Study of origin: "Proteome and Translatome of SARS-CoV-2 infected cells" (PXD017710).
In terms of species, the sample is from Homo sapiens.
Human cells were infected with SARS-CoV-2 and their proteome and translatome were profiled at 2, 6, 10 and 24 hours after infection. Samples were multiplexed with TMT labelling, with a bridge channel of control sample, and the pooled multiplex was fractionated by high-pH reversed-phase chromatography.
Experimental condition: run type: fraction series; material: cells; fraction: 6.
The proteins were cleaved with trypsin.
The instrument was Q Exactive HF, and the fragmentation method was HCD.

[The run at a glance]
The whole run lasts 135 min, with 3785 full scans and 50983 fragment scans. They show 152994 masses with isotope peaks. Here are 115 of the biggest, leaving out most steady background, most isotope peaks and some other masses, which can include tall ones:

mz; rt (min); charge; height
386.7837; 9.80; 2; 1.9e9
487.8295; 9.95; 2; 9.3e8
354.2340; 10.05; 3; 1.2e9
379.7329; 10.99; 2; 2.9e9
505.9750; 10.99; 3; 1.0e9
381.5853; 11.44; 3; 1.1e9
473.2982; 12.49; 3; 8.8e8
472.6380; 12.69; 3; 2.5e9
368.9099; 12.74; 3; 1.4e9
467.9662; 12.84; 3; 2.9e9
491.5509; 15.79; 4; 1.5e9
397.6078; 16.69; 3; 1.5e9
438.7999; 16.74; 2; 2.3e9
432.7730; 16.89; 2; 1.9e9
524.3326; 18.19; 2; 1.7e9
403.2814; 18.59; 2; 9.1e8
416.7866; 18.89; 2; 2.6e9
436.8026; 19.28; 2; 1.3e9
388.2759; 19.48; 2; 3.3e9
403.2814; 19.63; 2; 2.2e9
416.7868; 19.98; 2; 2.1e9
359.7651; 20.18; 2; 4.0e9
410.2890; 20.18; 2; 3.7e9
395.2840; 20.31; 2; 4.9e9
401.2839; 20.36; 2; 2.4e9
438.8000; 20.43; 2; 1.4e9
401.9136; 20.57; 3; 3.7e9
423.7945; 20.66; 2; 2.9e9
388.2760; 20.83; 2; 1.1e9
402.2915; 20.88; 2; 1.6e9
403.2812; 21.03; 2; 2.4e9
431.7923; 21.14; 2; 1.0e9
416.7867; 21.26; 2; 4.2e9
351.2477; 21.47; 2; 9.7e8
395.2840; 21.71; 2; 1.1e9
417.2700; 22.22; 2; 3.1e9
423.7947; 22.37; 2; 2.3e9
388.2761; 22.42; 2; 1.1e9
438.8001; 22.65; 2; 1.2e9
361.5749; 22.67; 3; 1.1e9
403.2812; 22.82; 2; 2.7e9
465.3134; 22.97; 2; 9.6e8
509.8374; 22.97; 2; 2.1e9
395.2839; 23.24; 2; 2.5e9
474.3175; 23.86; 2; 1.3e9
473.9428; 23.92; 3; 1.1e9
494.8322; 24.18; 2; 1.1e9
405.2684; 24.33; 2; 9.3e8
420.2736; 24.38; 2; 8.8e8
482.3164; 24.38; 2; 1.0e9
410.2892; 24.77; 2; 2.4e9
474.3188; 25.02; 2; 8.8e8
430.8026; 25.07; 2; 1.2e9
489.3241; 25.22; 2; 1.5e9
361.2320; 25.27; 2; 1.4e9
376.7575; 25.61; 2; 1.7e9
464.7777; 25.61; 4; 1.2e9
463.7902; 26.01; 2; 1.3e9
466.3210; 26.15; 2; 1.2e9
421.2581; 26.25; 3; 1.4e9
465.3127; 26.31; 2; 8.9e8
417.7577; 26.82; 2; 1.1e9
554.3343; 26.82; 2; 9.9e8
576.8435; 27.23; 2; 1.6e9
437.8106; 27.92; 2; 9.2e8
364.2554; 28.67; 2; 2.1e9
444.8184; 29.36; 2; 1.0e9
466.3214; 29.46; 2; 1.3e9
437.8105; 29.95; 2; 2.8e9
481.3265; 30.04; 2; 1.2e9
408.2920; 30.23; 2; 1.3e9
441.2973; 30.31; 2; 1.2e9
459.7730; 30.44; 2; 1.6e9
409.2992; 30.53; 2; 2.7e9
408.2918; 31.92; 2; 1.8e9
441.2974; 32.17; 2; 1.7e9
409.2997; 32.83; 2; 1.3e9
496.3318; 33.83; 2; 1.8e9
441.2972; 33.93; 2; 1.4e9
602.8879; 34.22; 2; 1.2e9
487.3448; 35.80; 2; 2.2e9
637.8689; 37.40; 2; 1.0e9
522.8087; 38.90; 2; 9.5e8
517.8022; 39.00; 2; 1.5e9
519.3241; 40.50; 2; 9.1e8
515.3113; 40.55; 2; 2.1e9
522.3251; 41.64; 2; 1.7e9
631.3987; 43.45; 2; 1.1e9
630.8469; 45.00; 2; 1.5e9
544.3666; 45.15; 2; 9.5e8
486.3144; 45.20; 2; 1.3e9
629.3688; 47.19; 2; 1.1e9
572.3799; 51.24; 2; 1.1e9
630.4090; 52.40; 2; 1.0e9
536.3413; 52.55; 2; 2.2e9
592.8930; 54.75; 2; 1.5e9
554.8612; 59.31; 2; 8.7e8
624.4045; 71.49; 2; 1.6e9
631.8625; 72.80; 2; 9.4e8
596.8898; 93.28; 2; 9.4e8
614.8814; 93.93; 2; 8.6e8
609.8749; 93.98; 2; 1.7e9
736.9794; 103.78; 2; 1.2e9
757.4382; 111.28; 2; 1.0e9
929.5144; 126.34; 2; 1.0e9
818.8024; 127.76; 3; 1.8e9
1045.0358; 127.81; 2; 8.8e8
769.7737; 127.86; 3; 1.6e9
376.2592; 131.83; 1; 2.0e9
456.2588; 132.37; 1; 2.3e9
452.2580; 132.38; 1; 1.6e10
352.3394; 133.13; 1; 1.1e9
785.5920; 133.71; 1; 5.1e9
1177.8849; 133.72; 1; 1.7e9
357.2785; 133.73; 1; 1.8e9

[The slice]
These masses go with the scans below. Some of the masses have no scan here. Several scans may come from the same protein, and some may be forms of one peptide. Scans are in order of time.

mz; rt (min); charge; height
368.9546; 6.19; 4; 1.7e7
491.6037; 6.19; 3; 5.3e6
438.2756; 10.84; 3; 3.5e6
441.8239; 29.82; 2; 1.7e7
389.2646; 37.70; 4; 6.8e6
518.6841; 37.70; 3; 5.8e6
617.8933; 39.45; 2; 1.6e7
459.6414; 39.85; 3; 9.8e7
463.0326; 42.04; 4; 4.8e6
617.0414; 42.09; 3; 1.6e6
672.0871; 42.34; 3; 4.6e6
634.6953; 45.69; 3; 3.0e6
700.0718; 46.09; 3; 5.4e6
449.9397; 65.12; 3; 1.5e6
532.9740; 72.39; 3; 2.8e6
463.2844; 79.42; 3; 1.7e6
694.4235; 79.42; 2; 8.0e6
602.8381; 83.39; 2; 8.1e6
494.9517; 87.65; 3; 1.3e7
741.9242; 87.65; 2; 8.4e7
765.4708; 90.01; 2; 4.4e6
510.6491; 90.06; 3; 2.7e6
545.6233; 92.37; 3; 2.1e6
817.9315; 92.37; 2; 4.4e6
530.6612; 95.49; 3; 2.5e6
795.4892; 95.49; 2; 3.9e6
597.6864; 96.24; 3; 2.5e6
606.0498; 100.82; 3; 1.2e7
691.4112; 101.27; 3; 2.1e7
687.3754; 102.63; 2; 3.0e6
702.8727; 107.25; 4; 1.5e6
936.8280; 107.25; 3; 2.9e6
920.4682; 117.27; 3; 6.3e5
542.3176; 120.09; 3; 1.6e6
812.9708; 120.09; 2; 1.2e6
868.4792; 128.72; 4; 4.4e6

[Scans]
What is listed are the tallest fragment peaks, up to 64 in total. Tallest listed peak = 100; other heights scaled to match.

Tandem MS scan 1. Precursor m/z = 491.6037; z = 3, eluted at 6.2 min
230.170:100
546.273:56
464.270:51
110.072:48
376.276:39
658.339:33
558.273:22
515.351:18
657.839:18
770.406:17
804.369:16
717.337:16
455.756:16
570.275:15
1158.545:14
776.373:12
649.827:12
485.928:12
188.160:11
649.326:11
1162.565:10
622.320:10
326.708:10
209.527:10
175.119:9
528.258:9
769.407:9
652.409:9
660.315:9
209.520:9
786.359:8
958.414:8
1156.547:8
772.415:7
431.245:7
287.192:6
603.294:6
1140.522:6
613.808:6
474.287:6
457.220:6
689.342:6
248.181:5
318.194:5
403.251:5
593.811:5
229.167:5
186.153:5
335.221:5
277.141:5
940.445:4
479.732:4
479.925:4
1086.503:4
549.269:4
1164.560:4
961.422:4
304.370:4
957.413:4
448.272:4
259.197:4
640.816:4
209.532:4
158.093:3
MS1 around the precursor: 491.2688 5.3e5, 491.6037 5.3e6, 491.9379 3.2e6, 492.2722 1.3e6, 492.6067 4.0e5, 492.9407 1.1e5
Ranked matches:
1. (+229.16)-GGSDGGGSHRK(+229.16) (confidence 99%)
From: CD99 antigen (CD99, P14209)
Annotated peaks: imm. H 110.072, whole tag 230.170, a1 259.197, b1 287.192, y3-NH3^2 326.708, y3^2 335.221, y1 376.276, a3 403.251, b3 431.245, y7-NH3^2 455.756, y7^2 464.270, precursor-NH3^3 485.928, y2-NH3 515.351, b4-H2O 528.258, b4 546.273, b10^2 549.269, y10^2 593.811, b5 603.294, y3-NH3 652.409, b6 660.315, a7 689.342, b7 717.337, a8 776.373, b8-H2O 786.359, b8 804.369

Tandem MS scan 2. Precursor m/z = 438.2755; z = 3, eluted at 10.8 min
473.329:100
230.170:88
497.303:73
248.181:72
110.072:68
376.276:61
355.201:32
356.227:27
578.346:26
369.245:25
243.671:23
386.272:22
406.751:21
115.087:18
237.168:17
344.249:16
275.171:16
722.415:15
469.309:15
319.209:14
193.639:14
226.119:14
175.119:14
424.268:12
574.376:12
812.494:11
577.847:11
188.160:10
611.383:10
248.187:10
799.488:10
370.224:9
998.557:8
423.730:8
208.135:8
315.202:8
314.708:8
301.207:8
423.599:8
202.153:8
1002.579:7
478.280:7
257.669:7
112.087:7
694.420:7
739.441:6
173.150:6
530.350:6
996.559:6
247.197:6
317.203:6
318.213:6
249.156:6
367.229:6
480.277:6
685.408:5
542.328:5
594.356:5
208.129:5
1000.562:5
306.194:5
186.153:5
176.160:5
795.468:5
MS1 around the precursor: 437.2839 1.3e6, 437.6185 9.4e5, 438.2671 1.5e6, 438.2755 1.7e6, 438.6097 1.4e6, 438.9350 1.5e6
Ranked matches:
1. (+229.16)-RQPQTPK(+229.16) (confidence 99%)
From: Proliferation marker protein Ki-67 (MKI67, P46013)
Annotated peaks: imm. R-NH3 112.087, b1^2 193.639, whole tag 230.170, y2^2 237.168, b2-NH3^2 249.156, b2^2 257.669, b3^2 306.194, b4^2 370.224, y1 376.276, b1 386.272, y2 473.329, b2-NH3 497.303, y3 574.376, b3-NH3 594.356, b3 611.383, y4-NH3 685.408, b4-NH3 722.415, b4 739.441, y5 799.488

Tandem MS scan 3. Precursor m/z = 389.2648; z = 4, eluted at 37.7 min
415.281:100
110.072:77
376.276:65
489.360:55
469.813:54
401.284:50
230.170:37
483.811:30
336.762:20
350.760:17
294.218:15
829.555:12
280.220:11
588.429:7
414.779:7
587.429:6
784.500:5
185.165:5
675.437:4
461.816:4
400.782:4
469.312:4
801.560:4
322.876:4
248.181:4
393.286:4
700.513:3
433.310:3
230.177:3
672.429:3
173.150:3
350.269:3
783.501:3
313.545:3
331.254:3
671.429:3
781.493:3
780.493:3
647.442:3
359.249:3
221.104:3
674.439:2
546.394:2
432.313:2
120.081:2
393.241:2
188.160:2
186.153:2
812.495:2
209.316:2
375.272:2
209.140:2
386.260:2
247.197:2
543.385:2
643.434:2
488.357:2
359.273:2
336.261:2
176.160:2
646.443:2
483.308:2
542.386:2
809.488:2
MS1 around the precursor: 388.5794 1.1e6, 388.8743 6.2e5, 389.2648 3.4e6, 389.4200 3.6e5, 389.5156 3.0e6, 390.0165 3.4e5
Ranked matches:
1. (+229.16)-K(+229.16)LEHVIK(+229.16) (confidence 99%)
From: Cyclin-T1 (CCNT1, O60563) (or a close relative)
Annotated peaks: imm. H 110.072, whole tag 230.170, b1^2 294.218, b4^3 322.876, b2^2 350.760, y1-NH3 359.249, y1 376.276, b3^2 415.281, b4^2 483.811, y2 489.360, b1 587.429, y3 588.429, b2 700.513, a3 801.560, b3 829.555

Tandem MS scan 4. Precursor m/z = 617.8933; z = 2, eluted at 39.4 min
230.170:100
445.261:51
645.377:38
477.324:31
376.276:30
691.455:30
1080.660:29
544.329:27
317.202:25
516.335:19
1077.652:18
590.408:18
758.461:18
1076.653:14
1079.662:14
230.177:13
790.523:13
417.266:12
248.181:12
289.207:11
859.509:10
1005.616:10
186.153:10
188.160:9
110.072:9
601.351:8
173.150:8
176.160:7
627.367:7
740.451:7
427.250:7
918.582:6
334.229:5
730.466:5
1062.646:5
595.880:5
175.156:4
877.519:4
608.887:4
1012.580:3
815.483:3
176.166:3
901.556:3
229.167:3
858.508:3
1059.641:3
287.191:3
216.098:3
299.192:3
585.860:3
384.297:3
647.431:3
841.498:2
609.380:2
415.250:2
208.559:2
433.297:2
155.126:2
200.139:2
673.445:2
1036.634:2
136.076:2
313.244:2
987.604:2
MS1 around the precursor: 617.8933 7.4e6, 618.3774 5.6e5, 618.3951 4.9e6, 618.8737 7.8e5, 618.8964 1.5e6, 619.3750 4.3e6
Ranked matches:
1. (+229.16)-SQVTLTK(+229.16) (confidence 99%)
From: Protein SON (SON, P18583)
Annotated peaks: whole tag 230.170, a1 289.207, b1 317.202, y1 376.276, a2 417.266, b2-H2O 427.250, b2 445.261, y2 477.324, a3 516.335, b3 544.329, y3 590.408, precursor-H2O^2 608.887, precursor-NH3^2 609.380, b4-H2O 627.367, b4 645.377, y4-H2O 673.445, y4 691.455, a5 730.466, b5-H2O 740.451, b5 758.461, y5 790.523, b6-H2O 841.498, b6 859.509, y6-NH3 901.556, y6 918.582

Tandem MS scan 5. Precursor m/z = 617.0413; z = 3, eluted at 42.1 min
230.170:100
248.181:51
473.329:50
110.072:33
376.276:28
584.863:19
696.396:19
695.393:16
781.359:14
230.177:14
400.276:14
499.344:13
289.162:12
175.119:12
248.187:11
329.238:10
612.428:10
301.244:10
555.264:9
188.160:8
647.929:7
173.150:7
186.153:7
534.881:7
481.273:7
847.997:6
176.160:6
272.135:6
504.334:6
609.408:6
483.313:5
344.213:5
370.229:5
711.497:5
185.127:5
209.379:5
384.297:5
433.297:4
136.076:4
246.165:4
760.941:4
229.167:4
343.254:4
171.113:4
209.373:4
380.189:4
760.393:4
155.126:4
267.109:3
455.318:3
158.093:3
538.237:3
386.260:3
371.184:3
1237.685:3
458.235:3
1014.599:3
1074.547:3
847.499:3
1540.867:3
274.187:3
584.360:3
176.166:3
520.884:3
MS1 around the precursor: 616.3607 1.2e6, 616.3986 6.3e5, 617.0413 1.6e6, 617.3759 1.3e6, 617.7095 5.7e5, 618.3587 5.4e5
Ranked matches:
1. (+229.16)-VAVLVK(+229.16)PEHENR (confidence 99%)
From: Phosphatidylinositol 3,4,5-trisphosphate 5-phosphatase 2 (INPPL1, O15357)
Annotated peaks: imm. H 110.072, y1-NH3 158.093, y1 175.119, whole tag 230.170, y2-NH3 272.135, y2 289.162, a1 301.244, b1 329.238, b2 400.276, b3 499.344, b6^2 534.881, y4-NH3 538.237, y4 555.264, int. K(+229.16)PE 584.360, b4 612.428, b8^2 647.929, b5 711.497, y11^2 760.941, y6 781.359, y8 1237.685

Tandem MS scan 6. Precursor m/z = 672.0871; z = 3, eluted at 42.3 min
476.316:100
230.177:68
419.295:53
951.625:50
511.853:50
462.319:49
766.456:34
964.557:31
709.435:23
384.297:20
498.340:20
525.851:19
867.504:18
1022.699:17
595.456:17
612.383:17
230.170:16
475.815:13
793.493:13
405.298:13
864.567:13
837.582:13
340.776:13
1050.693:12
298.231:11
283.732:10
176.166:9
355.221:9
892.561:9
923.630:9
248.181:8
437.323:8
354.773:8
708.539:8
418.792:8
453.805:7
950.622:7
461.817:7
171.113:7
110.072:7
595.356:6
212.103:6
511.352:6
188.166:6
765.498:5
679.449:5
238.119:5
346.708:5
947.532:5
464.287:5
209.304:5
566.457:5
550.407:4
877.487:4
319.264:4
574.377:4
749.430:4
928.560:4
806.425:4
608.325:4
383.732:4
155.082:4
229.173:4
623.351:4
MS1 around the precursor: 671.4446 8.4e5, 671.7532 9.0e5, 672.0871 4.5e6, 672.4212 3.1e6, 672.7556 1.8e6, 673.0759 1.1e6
Ranked matches: unassigned

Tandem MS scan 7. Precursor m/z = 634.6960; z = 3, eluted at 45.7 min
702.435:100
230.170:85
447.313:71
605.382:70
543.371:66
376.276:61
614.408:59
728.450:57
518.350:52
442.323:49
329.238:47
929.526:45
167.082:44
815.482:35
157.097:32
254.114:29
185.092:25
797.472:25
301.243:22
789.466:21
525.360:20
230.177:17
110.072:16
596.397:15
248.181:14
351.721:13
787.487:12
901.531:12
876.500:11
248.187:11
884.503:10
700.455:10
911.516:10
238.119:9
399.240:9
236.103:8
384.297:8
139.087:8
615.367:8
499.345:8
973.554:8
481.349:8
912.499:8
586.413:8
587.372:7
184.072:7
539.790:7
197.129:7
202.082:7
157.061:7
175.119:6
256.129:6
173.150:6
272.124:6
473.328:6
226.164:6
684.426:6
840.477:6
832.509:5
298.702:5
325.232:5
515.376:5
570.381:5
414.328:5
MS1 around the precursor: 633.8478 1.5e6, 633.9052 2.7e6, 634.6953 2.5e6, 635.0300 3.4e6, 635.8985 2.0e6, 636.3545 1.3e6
Ranked matches:
1. (+229.16)-VLTANSNPSSPSAAK(+229.16) (confidence 99%)
From: MRG/MORF4L-binding protein (MRGBP, Q9NV56)
Annotated peaks: int. PS-CO 157.097, int. PS-H2O 167.082, int. NS-H2O 184.072, int. PS 185.092, int. NS 202.082, whole tag 230.170, int. PSA-H2O 238.119, int. PSS-H2O 254.114, int. PSA 256.129, int. PSS 272.124, a1 301.243, b1 329.238, y5^2 351.721, y1 376.276, a2 414.328, b2 442.323, y2 447.313, a3 515.376, y3 518.350, b3-H2O 525.360, b3 543.371, a4 586.413, y4-H2O 587.372, b4-H2O 596.397, y4 605.382, b4 614.408, y5-H2O 684.426, a5 700.455, y5 702.435, b5 728.450, a6 787.487, y6 789.466, b6-H2O 797.472, b6 815.482, y7 876.500, a7 901.531, b7-H2O 911.516, b7-NH3 912.499, b7 929.526, y8 973.554

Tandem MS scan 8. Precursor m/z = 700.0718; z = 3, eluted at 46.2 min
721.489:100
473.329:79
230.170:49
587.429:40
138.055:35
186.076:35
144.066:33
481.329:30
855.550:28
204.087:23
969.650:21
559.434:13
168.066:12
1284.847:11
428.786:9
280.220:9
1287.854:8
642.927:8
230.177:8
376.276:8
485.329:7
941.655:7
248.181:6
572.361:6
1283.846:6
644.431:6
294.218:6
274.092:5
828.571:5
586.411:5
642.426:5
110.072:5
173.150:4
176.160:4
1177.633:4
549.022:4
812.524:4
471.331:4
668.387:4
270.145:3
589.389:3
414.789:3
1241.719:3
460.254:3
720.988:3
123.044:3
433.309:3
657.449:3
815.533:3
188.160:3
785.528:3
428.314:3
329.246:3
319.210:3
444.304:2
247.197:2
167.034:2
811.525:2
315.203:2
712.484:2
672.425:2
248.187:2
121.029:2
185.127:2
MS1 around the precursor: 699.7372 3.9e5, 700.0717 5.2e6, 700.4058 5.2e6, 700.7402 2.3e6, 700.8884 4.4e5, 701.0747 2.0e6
Ranked matches:
1. (+229.16)-K(+229.16)PT(+656.23)AIPK(+229.16) (confidence 90%)
From: CD99 antigen (CD99, P14209)
Annotated peaks: ox HexNAc fragment 138.055, ox HexNAc fragment 144.066, ox HexNAc-2H2O 168.066, int. AI 185.127, ox HexNAc-H2O 186.076, ox HexNAc 204.087, whole tag 230.170, int. PTA 270.145, ox NeuAc-H2O 274.092, b1^2 294.218, y1 376.276, b4^2 428.786, y2 473.329, Y0^3 481.329, b5^2 485.329, Y1^3 549.022, a1 559.434, y3 586.411, b1 587.429, y4 657.449, Y0^2 721.489, b3 785.528, y6 855.550, a5 941.655, b5 969.650

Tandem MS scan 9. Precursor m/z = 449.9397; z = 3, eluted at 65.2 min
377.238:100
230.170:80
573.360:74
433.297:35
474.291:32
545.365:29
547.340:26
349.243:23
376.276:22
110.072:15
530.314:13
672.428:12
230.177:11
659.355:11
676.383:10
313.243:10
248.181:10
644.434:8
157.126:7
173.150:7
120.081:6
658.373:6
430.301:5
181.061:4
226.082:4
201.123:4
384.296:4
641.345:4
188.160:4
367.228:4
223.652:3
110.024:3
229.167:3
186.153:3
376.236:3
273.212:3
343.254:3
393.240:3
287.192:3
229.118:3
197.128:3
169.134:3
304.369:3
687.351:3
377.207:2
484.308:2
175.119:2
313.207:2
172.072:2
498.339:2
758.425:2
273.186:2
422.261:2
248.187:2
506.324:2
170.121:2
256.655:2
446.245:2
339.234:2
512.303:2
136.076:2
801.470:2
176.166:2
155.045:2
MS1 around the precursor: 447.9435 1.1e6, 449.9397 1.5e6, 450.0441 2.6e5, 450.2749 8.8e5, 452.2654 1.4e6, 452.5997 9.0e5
Ranked matches:
1. (+229.16)-FPVVENGK(+229.16) (confidence 99%)
From: Membrane cofactor protein (CD46, P15529)
Annotated peaks: imm. F 120.081, int. PV-CO 169.134, int. NG 172.072, int. PV 197.128, int. VE-CO 201.123, int. VE 229.118, whole tag 230.170, a1 349.243, y1 376.276, b1 377.238, y2 433.297, b2 474.291, y3-NH3 530.314, a3 545.365, y3 547.340, b3 573.360, a4 644.434, y4-H2O 658.373, y4-NH3 659.355, b4 672.428, y4 676.383, y5-NH3 758.425, b5 801.470

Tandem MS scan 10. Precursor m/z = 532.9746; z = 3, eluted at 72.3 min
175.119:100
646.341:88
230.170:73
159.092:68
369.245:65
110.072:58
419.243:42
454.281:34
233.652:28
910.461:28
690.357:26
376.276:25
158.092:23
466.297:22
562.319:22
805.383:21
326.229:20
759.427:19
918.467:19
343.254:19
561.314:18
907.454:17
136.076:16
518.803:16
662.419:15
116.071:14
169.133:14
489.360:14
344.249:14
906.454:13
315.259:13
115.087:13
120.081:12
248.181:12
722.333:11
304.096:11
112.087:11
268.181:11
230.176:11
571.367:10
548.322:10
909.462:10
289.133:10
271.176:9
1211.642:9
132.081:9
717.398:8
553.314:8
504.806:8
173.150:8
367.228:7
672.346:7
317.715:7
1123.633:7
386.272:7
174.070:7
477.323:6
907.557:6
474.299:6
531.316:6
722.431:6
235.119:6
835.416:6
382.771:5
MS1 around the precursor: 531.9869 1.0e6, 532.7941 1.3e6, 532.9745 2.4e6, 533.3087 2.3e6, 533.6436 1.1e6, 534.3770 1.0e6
Ranked matches:
1. (+229.16)-RPPVLDESWIR (confidence 99%)
From: SUN domain-containing protein 1 (SUN1, O94901)
Annotated peaks: imm. R-NH3 112.087, y1-NH3 158.092, imm. W 159.092, y1 175.119, whole tag 230.170, b2-NH3^2 233.652, y2-NH3 271.176, b1 386.272, b6^2 454.281, b2-NH3 466.297, b7^2 518.803, b8-H2O^2 553.314, y4 561.314, b8^2 562.319, b4-NH3 662.419, y5-H2O 672.346, y5 690.357, y6 805.383, b6 907.557, y7 918.467, b8 1123.633, y10 1211.642

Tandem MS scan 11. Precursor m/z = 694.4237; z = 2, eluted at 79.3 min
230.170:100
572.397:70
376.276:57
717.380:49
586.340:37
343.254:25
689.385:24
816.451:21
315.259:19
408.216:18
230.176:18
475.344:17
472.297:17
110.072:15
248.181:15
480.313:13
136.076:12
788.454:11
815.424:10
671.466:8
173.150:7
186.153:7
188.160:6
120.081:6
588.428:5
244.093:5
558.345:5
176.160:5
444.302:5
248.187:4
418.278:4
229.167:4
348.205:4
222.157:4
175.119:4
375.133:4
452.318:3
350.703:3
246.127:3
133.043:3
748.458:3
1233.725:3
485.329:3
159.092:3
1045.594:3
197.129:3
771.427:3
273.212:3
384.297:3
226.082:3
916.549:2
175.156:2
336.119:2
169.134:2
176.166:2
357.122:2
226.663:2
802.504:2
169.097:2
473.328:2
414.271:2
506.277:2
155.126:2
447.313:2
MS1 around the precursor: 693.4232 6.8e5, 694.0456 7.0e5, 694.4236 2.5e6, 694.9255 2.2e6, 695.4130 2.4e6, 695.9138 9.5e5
Ranked matches:
1. (+229.16)-IENMVPVK(+229.16) (confidence 99%)
From: Cytochrome c oxidase assembly protein COX11, mitochondrial (COX11, Q9Y6N1)
Annotated peaks: int. VP-CO 169.134, int. VP 197.129, int. EN-H2O 226.082, whole tag 230.170, int. EN 244.093, a1 315.259, b1 343.254, int. ENM-H2O 357.122, int. ENM 375.133, y1 376.276, a2 444.302, b2 472.297, y2 475.344, a3 558.345, y3 572.397, b3 586.340, y4 671.466, a4 689.385, b4 717.380, a5 788.454, y5 802.504, b5 816.451, y6 916.549, y7 1045.594

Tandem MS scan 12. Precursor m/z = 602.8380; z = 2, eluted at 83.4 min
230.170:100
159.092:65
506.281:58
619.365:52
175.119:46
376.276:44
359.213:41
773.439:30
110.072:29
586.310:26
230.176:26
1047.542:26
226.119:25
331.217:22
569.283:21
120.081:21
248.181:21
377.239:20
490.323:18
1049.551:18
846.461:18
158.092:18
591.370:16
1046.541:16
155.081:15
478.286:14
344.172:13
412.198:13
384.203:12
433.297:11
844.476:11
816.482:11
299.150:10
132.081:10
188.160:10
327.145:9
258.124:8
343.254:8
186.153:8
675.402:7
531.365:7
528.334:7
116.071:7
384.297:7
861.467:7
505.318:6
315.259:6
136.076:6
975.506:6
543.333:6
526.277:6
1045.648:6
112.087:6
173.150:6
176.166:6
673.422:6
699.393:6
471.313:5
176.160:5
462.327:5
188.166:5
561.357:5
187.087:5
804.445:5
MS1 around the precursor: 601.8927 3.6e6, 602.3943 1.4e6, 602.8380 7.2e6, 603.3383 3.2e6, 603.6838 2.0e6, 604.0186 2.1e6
Ranked matches:
1. (+229.16)-EFLPGAWR (confidence 99%)
From: Choline kinase alpha (CHKA, P35790)
Annotated peaks: imm. R-NH3 112.087, imm. F 120.081, int. PG 155.081, y1-NH3 158.092, imm. W 159.092, y1 175.119, int. PGA 226.119, whole tag 230.170, int. AW 258.124, a1 331.217, y2-NH3 344.172, b1 359.213, int. PGAW 412.198, a2 478.286, b2 506.281, y5-NH3 569.283, y5 586.310, a3 591.370, b3 619.365, y6 699.393, b5 773.439, a6 816.482, b6 844.476, y7 846.461

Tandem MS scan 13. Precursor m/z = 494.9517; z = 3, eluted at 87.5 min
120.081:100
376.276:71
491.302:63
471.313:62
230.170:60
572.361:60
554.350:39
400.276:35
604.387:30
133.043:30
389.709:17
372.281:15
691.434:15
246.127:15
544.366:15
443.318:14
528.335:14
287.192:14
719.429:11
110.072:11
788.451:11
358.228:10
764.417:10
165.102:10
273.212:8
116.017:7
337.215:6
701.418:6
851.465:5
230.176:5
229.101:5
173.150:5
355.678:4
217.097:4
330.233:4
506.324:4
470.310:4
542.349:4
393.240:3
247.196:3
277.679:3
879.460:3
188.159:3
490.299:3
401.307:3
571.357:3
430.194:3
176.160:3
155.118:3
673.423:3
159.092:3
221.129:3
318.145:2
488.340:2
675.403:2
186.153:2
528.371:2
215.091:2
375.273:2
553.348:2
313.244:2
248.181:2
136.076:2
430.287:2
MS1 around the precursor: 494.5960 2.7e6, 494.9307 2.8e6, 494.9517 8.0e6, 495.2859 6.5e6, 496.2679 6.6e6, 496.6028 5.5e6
Ranked matches:
1. (+229.16)-GLATFC(+57.02)LDK(+229.16) (confidence 99%)
From: Membrane-associated progesterone receptor component 1 (PGRMC1, O00264) (or a close relative)
Annotated peaks: imm. F 120.081, imm. C(cam) 133.043, whole tag 230.170, b1 287.192, a2 372.281, y1 376.276, b2 400.276, a3 443.318, b3 471.313, y2 491.302, a4 544.366, b4-H2O 554.350, b4 572.361, y3 604.387, a5 691.434, b5-H2O 701.418, b5 719.429, y4 764.417, a6 851.465, b6 879.460

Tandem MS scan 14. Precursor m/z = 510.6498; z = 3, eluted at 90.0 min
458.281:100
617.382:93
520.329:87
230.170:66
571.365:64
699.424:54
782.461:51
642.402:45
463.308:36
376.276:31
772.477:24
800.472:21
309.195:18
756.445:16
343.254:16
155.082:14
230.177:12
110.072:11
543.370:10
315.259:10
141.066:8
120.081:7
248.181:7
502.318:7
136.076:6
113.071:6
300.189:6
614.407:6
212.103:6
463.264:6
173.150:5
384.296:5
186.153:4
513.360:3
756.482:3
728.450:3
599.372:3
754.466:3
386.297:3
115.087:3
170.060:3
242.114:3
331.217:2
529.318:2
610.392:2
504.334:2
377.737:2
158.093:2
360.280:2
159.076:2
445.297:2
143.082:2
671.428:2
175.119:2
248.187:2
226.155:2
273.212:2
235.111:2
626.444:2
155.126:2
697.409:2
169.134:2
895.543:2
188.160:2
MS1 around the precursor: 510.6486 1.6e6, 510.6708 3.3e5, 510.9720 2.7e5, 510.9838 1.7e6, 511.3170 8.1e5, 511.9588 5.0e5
Ranked matches:
1. (+229.16)-LDLAGTLPGSK(+229.16) (confidence 99%)
From: Proliferation marker protein Ki-67 (MKI67, P46013)
Annotated peaks: int. GT-H2O 141.066, int. PG 155.082, int. GT 159.076, whole tag 230.170, int. PGS 242.114, y4-H2O^2 300.189, y4^2 309.195, a1 315.259, b1 343.254, y1 376.276, y2-H2O 445.297, b2 458.281, y2 463.308, y3-H2O 502.318, y3 520.329, a3 543.370, b3 571.365, y4-H2O 599.372, a4 614.407, y4 617.382, b4 642.402, a5 671.428, b5 699.424, a6 772.477, b6-H2O 782.461, b6 800.472, b7-H2O 895.543

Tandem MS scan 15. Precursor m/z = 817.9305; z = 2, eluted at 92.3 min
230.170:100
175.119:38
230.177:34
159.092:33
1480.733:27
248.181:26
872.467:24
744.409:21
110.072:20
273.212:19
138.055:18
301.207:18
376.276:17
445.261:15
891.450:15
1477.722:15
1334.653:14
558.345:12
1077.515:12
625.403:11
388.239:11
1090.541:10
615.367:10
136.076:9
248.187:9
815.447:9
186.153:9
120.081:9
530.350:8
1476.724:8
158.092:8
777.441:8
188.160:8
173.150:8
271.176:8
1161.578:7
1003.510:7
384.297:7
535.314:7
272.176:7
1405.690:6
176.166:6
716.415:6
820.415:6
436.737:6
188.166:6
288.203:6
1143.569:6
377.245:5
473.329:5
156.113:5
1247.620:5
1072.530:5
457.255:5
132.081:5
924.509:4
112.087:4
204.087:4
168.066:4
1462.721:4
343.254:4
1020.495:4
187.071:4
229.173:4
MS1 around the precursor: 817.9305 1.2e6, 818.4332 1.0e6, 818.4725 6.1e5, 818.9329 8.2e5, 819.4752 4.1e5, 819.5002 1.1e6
Ranked matches:
1. (+229.16)-ASGLGEAGMSAWLR (confidence 99%)
From: Phosphatidylinositol 3,4,5-trisphosphate 5-phosphatase 2 (INPPL1, O15357)
Annotated peaks: imm. R-NH3 112.087, y1-NH3 158.092, imm. W 159.092, y1 175.119, int. GE 187.071, whole tag 230.170, y2-NH3 271.176, a1 273.212, y2 288.203, b1 301.207, b2 388.239, b3 445.261, y3-NH3 457.255, a4 530.350, b4 558.345, b5 615.367, a6 716.415, b6 744.409, b7 815.447, y7 820.415, b8 872.467, y8 891.450, b9 1003.510, y9 1020.495, b10-H2O 1072.530, y10 1077.515, b10 1090.541, b11-H2O 1143.569, b11 1161.578, y12 1247.620, y13 1334.653

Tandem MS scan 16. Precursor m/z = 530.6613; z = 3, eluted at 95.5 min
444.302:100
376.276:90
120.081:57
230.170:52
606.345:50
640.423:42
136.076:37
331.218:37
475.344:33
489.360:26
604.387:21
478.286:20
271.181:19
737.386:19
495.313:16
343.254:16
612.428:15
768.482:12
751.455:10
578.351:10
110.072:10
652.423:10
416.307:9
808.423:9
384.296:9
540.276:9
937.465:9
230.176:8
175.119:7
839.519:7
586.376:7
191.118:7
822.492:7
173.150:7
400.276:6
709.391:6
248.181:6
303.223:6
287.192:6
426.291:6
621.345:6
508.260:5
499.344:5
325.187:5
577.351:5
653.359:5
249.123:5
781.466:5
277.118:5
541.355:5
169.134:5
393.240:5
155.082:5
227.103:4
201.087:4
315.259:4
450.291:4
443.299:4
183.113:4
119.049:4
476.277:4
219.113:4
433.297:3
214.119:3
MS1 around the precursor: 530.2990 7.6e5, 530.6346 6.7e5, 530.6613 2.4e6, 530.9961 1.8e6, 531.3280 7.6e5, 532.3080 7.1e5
Ranked matches:
1. (+229.16)-TIPVQAFEVK(+229.16) (confidence 99%)
From: Phosphatidylinositol 3,4,5-trisphosphate 5-phosphatase 2 (INPPL1, O15357)
Annotated peaks: imm. F 120.081, int. AF-CO 191.118, int. AF 219.113, whole tag 230.170, int. FE-CO 249.123, int. FE 277.118, a1 303.223, int. PVQ 325.187, b1 331.218, y1 376.276, a2 416.307, b2-H2O 426.291, b2 444.302, y2 475.344, b3 541.355, y3-H2O 586.376, y3 604.387, a4 612.428, b4 640.423, y4 751.455, b5 768.482, y5 822.492, b6 839.519

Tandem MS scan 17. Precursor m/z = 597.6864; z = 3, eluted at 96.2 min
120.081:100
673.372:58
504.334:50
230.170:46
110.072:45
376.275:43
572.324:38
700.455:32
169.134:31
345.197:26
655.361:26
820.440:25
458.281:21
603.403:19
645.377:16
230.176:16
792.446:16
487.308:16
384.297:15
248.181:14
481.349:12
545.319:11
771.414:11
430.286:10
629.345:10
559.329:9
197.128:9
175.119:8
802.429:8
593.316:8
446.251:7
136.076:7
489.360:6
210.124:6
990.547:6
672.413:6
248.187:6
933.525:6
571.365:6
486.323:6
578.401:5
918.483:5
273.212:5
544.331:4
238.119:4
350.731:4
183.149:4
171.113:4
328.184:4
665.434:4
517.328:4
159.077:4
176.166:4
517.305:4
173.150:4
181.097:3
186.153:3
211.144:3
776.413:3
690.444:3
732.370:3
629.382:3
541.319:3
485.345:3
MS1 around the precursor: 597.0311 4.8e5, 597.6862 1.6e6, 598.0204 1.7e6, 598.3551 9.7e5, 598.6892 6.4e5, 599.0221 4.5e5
Ranked matches:
1. (+229.16)-DINTFLGTPVQK(+229.16) (confidence 99%)
From: Proliferation marker protein Ki-67 (MKI67, P46013)
Annotated peaks: imm. F 120.081, int. GT 159.077, int. PV-CO 169.134, int. LG 171.113, int. PV 197.128, whole tag 230.170, b1 345.197, y4^2 350.731, y1 376.275, a2 430.286, b2 458.281, y2-H2O 486.323, y2-NH3 487.308, y2 504.334, a3 544.331, b3 572.324, y3 603.403, a4 645.377, b4-H2O 655.361, b4 673.372, y4 700.455, a5 792.446, b5-H2O 802.429, b5 820.440, b6 933.525, b7 990.547

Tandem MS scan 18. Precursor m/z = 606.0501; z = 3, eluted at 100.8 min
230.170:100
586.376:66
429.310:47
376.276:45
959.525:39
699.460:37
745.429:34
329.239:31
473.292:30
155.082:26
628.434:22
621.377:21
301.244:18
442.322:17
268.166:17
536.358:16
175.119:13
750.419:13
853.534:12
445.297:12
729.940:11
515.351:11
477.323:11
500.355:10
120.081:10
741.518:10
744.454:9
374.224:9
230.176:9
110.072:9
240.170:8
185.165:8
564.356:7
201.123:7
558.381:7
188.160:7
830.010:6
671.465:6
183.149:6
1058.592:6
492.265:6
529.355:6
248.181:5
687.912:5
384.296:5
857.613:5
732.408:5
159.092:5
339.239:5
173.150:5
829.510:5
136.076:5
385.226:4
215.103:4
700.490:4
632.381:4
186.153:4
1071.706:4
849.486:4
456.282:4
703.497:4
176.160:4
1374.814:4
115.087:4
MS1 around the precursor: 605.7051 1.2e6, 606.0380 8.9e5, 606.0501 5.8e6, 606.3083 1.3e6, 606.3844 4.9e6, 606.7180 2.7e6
Ranked matches:
1. (+229.16)-VLSTDVDVILRK(+229.16) (confidence 99%)
From: Palmitoyl-protein thioesterase ABHD10, mitochondrial (ABHD10, Q9NUJ1)
Annotated peaks: whole tag 230.170, a1 301.244, b1 329.239, y1 376.276, y5^2 429.310, b2 442.322, y2-NH3 515.351, b3 529.355, y7^2 536.358, y3-NH3 628.434, y10^2 687.912, y4-NH3 741.518, y11^2 744.454, b5 745.429, y5 857.613, b7 959.525, b8 1058.592, y7 1071.706, y10 1374.814

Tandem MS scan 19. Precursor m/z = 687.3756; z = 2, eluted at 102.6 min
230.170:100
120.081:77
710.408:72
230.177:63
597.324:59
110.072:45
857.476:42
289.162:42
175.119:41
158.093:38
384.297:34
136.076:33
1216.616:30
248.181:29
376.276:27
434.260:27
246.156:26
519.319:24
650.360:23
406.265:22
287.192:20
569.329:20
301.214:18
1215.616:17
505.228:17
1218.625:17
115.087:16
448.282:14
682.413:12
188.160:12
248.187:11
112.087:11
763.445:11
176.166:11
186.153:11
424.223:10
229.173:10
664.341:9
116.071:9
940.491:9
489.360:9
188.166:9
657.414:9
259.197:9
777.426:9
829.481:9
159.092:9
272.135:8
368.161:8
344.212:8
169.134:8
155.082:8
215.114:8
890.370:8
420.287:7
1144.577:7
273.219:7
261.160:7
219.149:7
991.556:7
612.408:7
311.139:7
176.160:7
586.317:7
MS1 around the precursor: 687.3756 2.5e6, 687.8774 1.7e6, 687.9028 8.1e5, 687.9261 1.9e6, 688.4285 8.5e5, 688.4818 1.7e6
Ranked matches:
1. (+229.16)-GFYLFVEGGR (confidence 99%)
From: Intestinal-type alkaline phosphatase (ALPI, P09923)
Annotated peaks: imm. R-NH3 112.087, imm. F 120.081, imm. Y 136.076, y1-NH3 158.093, y1 175.119, y2-NH3 215.114, whole tag 230.170, a1 259.197, int. LF 261.160, y3-NH3 272.135, b1 287.192, y3 289.162, int. FY 311.139, a2 406.265, int. FYL 424.223, b2 434.260, a3 569.329, b3 597.324, y6 664.341, a4 682.413, b4 710.408, y7 777.426, a5 829.481, b5 857.476, y8 940.491

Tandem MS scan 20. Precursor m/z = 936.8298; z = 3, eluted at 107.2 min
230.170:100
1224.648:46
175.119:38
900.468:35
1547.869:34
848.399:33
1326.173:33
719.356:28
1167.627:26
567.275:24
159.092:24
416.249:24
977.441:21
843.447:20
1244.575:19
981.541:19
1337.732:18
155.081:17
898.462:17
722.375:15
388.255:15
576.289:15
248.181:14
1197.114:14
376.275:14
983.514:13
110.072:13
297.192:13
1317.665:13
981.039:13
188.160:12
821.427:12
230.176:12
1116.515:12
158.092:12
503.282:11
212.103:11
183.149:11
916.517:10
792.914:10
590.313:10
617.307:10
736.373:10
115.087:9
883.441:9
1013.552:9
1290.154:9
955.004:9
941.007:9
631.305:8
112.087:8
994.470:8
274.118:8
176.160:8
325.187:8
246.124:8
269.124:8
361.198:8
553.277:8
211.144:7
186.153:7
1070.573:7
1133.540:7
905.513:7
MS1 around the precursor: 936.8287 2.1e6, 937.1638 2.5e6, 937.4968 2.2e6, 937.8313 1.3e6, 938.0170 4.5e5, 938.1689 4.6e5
Ranked matches:
1. (+229.16)-WSSEEERQPLLGPGLGPGLGASWR (confidence 99%)
From: Solute carrier family 49 member 4 (SLC49A4, Q96SL1)
Annotated peaks: imm. R-NH3 112.087, int. GP 155.081, y1-NH3 158.092, imm. W 159.092, y1 175.119, int. PL-CO 183.149, int. PL 211.144, int. GPG 212.103, whole tag 230.170, int. SW-CO 246.124, int. SW 274.118, int. LGPG 325.187, y2 361.198, a1 388.255, b1 416.249, b2 503.282, b7^2 567.275, y5 576.289, b3 590.313, b8^2 631.305, b4 719.356, b10^2 736.373, b11^2 792.914, b12^2 821.427, y8 843.447, b5 848.399, y9-NH3 883.441, b14^2 898.462, y9 900.468, y18^2 916.517, b15^2 955.004, b6 977.441, y19^2 981.039, y19^2 13C 981.541, b16^2 983.514, y10 1013.552, y11 1070.573, b7-NH3 1116.515, b7 1133.540, y12 1167.627, y23^2 1197.114, y13 1224.648, b8-NH3 1244.575, y14 1337.732, y16 1547.869

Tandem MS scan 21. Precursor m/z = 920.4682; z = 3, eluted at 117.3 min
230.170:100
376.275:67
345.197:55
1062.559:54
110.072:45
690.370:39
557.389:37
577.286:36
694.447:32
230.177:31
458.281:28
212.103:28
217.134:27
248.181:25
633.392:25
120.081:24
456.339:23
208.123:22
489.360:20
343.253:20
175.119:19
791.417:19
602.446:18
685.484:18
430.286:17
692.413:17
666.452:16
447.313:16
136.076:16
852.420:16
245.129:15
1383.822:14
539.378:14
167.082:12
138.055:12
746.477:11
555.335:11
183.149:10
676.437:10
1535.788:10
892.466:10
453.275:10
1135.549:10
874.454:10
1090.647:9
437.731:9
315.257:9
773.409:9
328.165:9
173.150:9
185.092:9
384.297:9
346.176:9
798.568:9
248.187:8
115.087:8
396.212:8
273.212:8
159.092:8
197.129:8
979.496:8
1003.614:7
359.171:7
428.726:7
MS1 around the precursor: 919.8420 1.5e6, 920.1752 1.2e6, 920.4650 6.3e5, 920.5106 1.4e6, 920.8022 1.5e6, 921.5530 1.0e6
Ranked matches:
1. (+229.16)-MSEITTSSSAPFTQPLSSNEIFR (confidence 90%)
From: DNA-directed RNA polymerase III subunit RPC3 (POLR3C, Q9BUI4)
Annotated peaks: imm. F 120.081, y1 175.119, whole tag 230.170, int. PFT-H2O 328.165, int. PFT 346.176, b3 577.286, b4 690.370, b5-H2O 773.409, b5 791.417, y7 852.420, b6-H2O 874.454, b6 892.466, b7 979.496, y9 1062.559, b9-H2O 1135.549, y13 1535.788

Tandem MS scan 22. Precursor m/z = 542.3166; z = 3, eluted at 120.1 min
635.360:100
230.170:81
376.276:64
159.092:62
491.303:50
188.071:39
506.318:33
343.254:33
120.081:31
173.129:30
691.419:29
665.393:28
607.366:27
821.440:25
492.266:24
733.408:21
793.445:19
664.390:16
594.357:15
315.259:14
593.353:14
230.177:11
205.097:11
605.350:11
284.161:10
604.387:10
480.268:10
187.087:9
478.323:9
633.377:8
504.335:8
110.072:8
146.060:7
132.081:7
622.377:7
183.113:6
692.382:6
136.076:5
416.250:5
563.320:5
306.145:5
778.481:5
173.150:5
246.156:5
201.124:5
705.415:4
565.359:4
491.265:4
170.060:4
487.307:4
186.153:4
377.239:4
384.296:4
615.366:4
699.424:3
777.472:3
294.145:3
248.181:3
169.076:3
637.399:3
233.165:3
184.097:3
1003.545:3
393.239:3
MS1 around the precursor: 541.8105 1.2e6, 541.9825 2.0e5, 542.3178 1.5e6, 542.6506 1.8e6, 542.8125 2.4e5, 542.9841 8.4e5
Ranked matches:
1. (+229.16)-LYEWISIDK(+229.16) (confidence 99%)
From: Phosphatidylinositol 3,4,5-trisphosphate 5-phosphatase 2 (INPPL1, O15357)
Annotated peaks: imm. Y 136.076, imm. W 159.092, int. IS-CO 173.129, int. IS-H2O 183.113, int. IS 201.124, whole tag 230.170, y2^2 246.156, a1 315.259, b1 343.254, y1 376.276, a2 478.323, y2 491.303, b2 506.318, y3 604.387, a3 607.366, b3 635.360, y4 691.419, a4 793.445, b4 821.440, b6-H2O 1003.545

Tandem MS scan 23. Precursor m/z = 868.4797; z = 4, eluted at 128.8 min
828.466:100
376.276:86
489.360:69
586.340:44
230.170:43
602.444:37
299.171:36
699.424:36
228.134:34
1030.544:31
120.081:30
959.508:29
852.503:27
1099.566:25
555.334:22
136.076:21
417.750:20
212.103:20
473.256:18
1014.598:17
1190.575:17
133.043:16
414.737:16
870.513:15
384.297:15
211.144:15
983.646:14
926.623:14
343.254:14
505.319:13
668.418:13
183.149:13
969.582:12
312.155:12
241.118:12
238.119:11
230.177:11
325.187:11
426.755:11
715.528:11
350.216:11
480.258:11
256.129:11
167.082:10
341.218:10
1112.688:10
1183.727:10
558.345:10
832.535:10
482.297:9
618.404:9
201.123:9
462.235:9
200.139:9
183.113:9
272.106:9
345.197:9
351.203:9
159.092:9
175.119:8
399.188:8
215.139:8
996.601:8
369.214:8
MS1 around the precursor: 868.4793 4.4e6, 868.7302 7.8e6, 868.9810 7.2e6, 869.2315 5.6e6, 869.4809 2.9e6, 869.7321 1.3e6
Ranked matches:
1. (+229.16)-DQIIEMAC(+57.02)LITDSDLNILAEGPNLIIK(+229.16) (confidence 99%)
From: Oligoribonuclease, mitochondrial (REXO2, Q9Y3B8)
Annotated peaks: imm. C(cam) 133.043, int. LN-CO 200.139, int. PN 212.103, int. IT 215.139, int. LN 228.134, whole tag 230.170, int. PNL 325.187, int. LNI 341.218, b1 345.197, y1 376.276, b2 473.256, y2 489.360, a3 558.345, b3 586.340, y3 602.444, b4 699.424, y4 715.528, b5 828.466, y6 926.623, b6 959.508, y7 983.646, b7 1030.544, y8 1112.688, y9 1183.727, b8 1190.575

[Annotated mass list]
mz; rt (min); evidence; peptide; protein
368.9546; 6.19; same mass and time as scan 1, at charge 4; (+229.16)-GGSDGGGSHRK(+229.16); CD99
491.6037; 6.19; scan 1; (+229.16)-GGSDGGGSHRK(+229.16); CD99
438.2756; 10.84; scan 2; (+229.16)-RQPQTPK(+229.16); MKI67
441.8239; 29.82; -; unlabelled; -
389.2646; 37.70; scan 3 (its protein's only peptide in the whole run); (+229.16)-K(+229.16)LEHVIK(+229.16); CCNT1 (or a close relative) (rests on one peptide)
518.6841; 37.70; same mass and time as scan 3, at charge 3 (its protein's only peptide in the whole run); (+229.16)-K(+229.16)LEHVIK(+229.16); CCNT1 (or a close relative) (rests on one peptide)
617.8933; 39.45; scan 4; (+229.16)-SQVTLTK(+229.16); SON
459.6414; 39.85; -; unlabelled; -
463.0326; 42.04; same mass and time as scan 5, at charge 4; (+229.16)-VAVLVK(+229.16)PEHENR; INPPL1
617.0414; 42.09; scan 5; (+229.16)-VAVLVK(+229.16)PEHENR; INPPL1
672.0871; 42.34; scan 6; unlabelled; -
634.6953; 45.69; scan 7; (+229.16)-VLTANSNPSSPSAAK(+229.16); MRGBP
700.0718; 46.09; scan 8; (+229.16)-K(+229.16)PT(+656.23)AIPK(+229.16); CD99
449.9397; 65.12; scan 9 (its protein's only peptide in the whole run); (+229.16)-FPVVENGK(+229.16); CD46 (rests on one peptide)
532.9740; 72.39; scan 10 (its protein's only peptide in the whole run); (+229.16)-RPPVLDESWIR; SUN1 (rests on one peptide)
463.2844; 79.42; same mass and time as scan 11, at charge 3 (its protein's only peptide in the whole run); (+229.16)-IENMVPVK(+229.16); COX11 (rests on one peptide)
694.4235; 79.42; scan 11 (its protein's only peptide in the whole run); (+229.16)-IENMVPVK(+229.16); COX11 (rests on one peptide)
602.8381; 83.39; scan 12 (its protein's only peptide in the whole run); (+229.16)-EFLPGAWR; CHKA (rests on one peptide)
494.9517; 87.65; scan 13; (+229.16)-GLATFC(+57.02)LDK(+229.16); PGRMC1 (or a close relative)
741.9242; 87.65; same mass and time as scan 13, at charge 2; (+229.16)-GLATFC(+57.02)LDK(+229.16); PGRMC1 (or a close relative)
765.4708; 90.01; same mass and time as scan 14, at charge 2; (+229.16)-LDLAGTLPGSK(+229.16); MKI67
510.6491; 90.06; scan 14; (+229.16)-LDLAGTLPGSK(+229.16); MKI67
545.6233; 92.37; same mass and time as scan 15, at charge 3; (+229.16)-ASGLGEAGMSAWLR; INPPL1
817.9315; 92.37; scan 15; (+229.16)-ASGLGEAGMSAWLR; INPPL1
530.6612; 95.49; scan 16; (+229.16)-TIPVQAFEVK(+229.16); INPPL1
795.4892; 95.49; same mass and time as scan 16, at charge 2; (+229.16)-TIPVQAFEVK(+229.16); INPPL1
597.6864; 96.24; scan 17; (+229.16)-DINTFLGTPVQK(+229.16); MKI67
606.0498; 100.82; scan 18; (+229.16)-VLSTDVDVILRK(+229.16); ABHD10
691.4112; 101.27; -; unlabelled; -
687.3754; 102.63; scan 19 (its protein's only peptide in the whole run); (+229.16)-GFYLFVEGGR; ALPI (rests on one peptide)
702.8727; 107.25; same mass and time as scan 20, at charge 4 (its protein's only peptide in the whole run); (+229.16)-WSSEEERQPLLGPGLGPGLGASWR; SLC49A4 (rests on one peptide)
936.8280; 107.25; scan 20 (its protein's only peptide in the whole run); (+229.16)-WSSEEERQPLLGPGLGPGLGASWR; SLC49A4 (rests on one peptide)
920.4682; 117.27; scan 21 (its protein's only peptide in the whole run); (+229.16)-MSEITTSSSAPFTQPLSSNEIFR; POLR3C (rests on one peptide)
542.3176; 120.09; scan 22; (+229.16)-LYEWISIDK(+229.16); INPPL1
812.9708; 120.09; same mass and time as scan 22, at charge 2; (+229.16)-LYEWISIDK(+229.16); INPPL1
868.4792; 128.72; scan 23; (+229.16)-DQIIEMAC(+57.02)LITDSDLNILAEGPNLIIK(+229.16); REXO2

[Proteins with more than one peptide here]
- Scans 1 and 8: 2 peptides of CD99 antigen (CD99, P14209). These scans cover residues 39-45 and 106-116 of its 185 residues.
- Scans 2, 14 and 17: 3 peptides of Proliferation marker protein Ki-67 (MKI67, P46013). These scans cover residues 1198-1208, 1794-1805 and 2422-2428 of its 3256 residues.
- Scans 5, 15, 16 and 22: 4 peptides of Phosphatidylinositol 3,4,5-trisphosphate 5-phosphatase 2 (INPPL1, O15357). These scans cover residues 306-315, 510-521, 885-893 and 1193-1206 of its 1258 residues.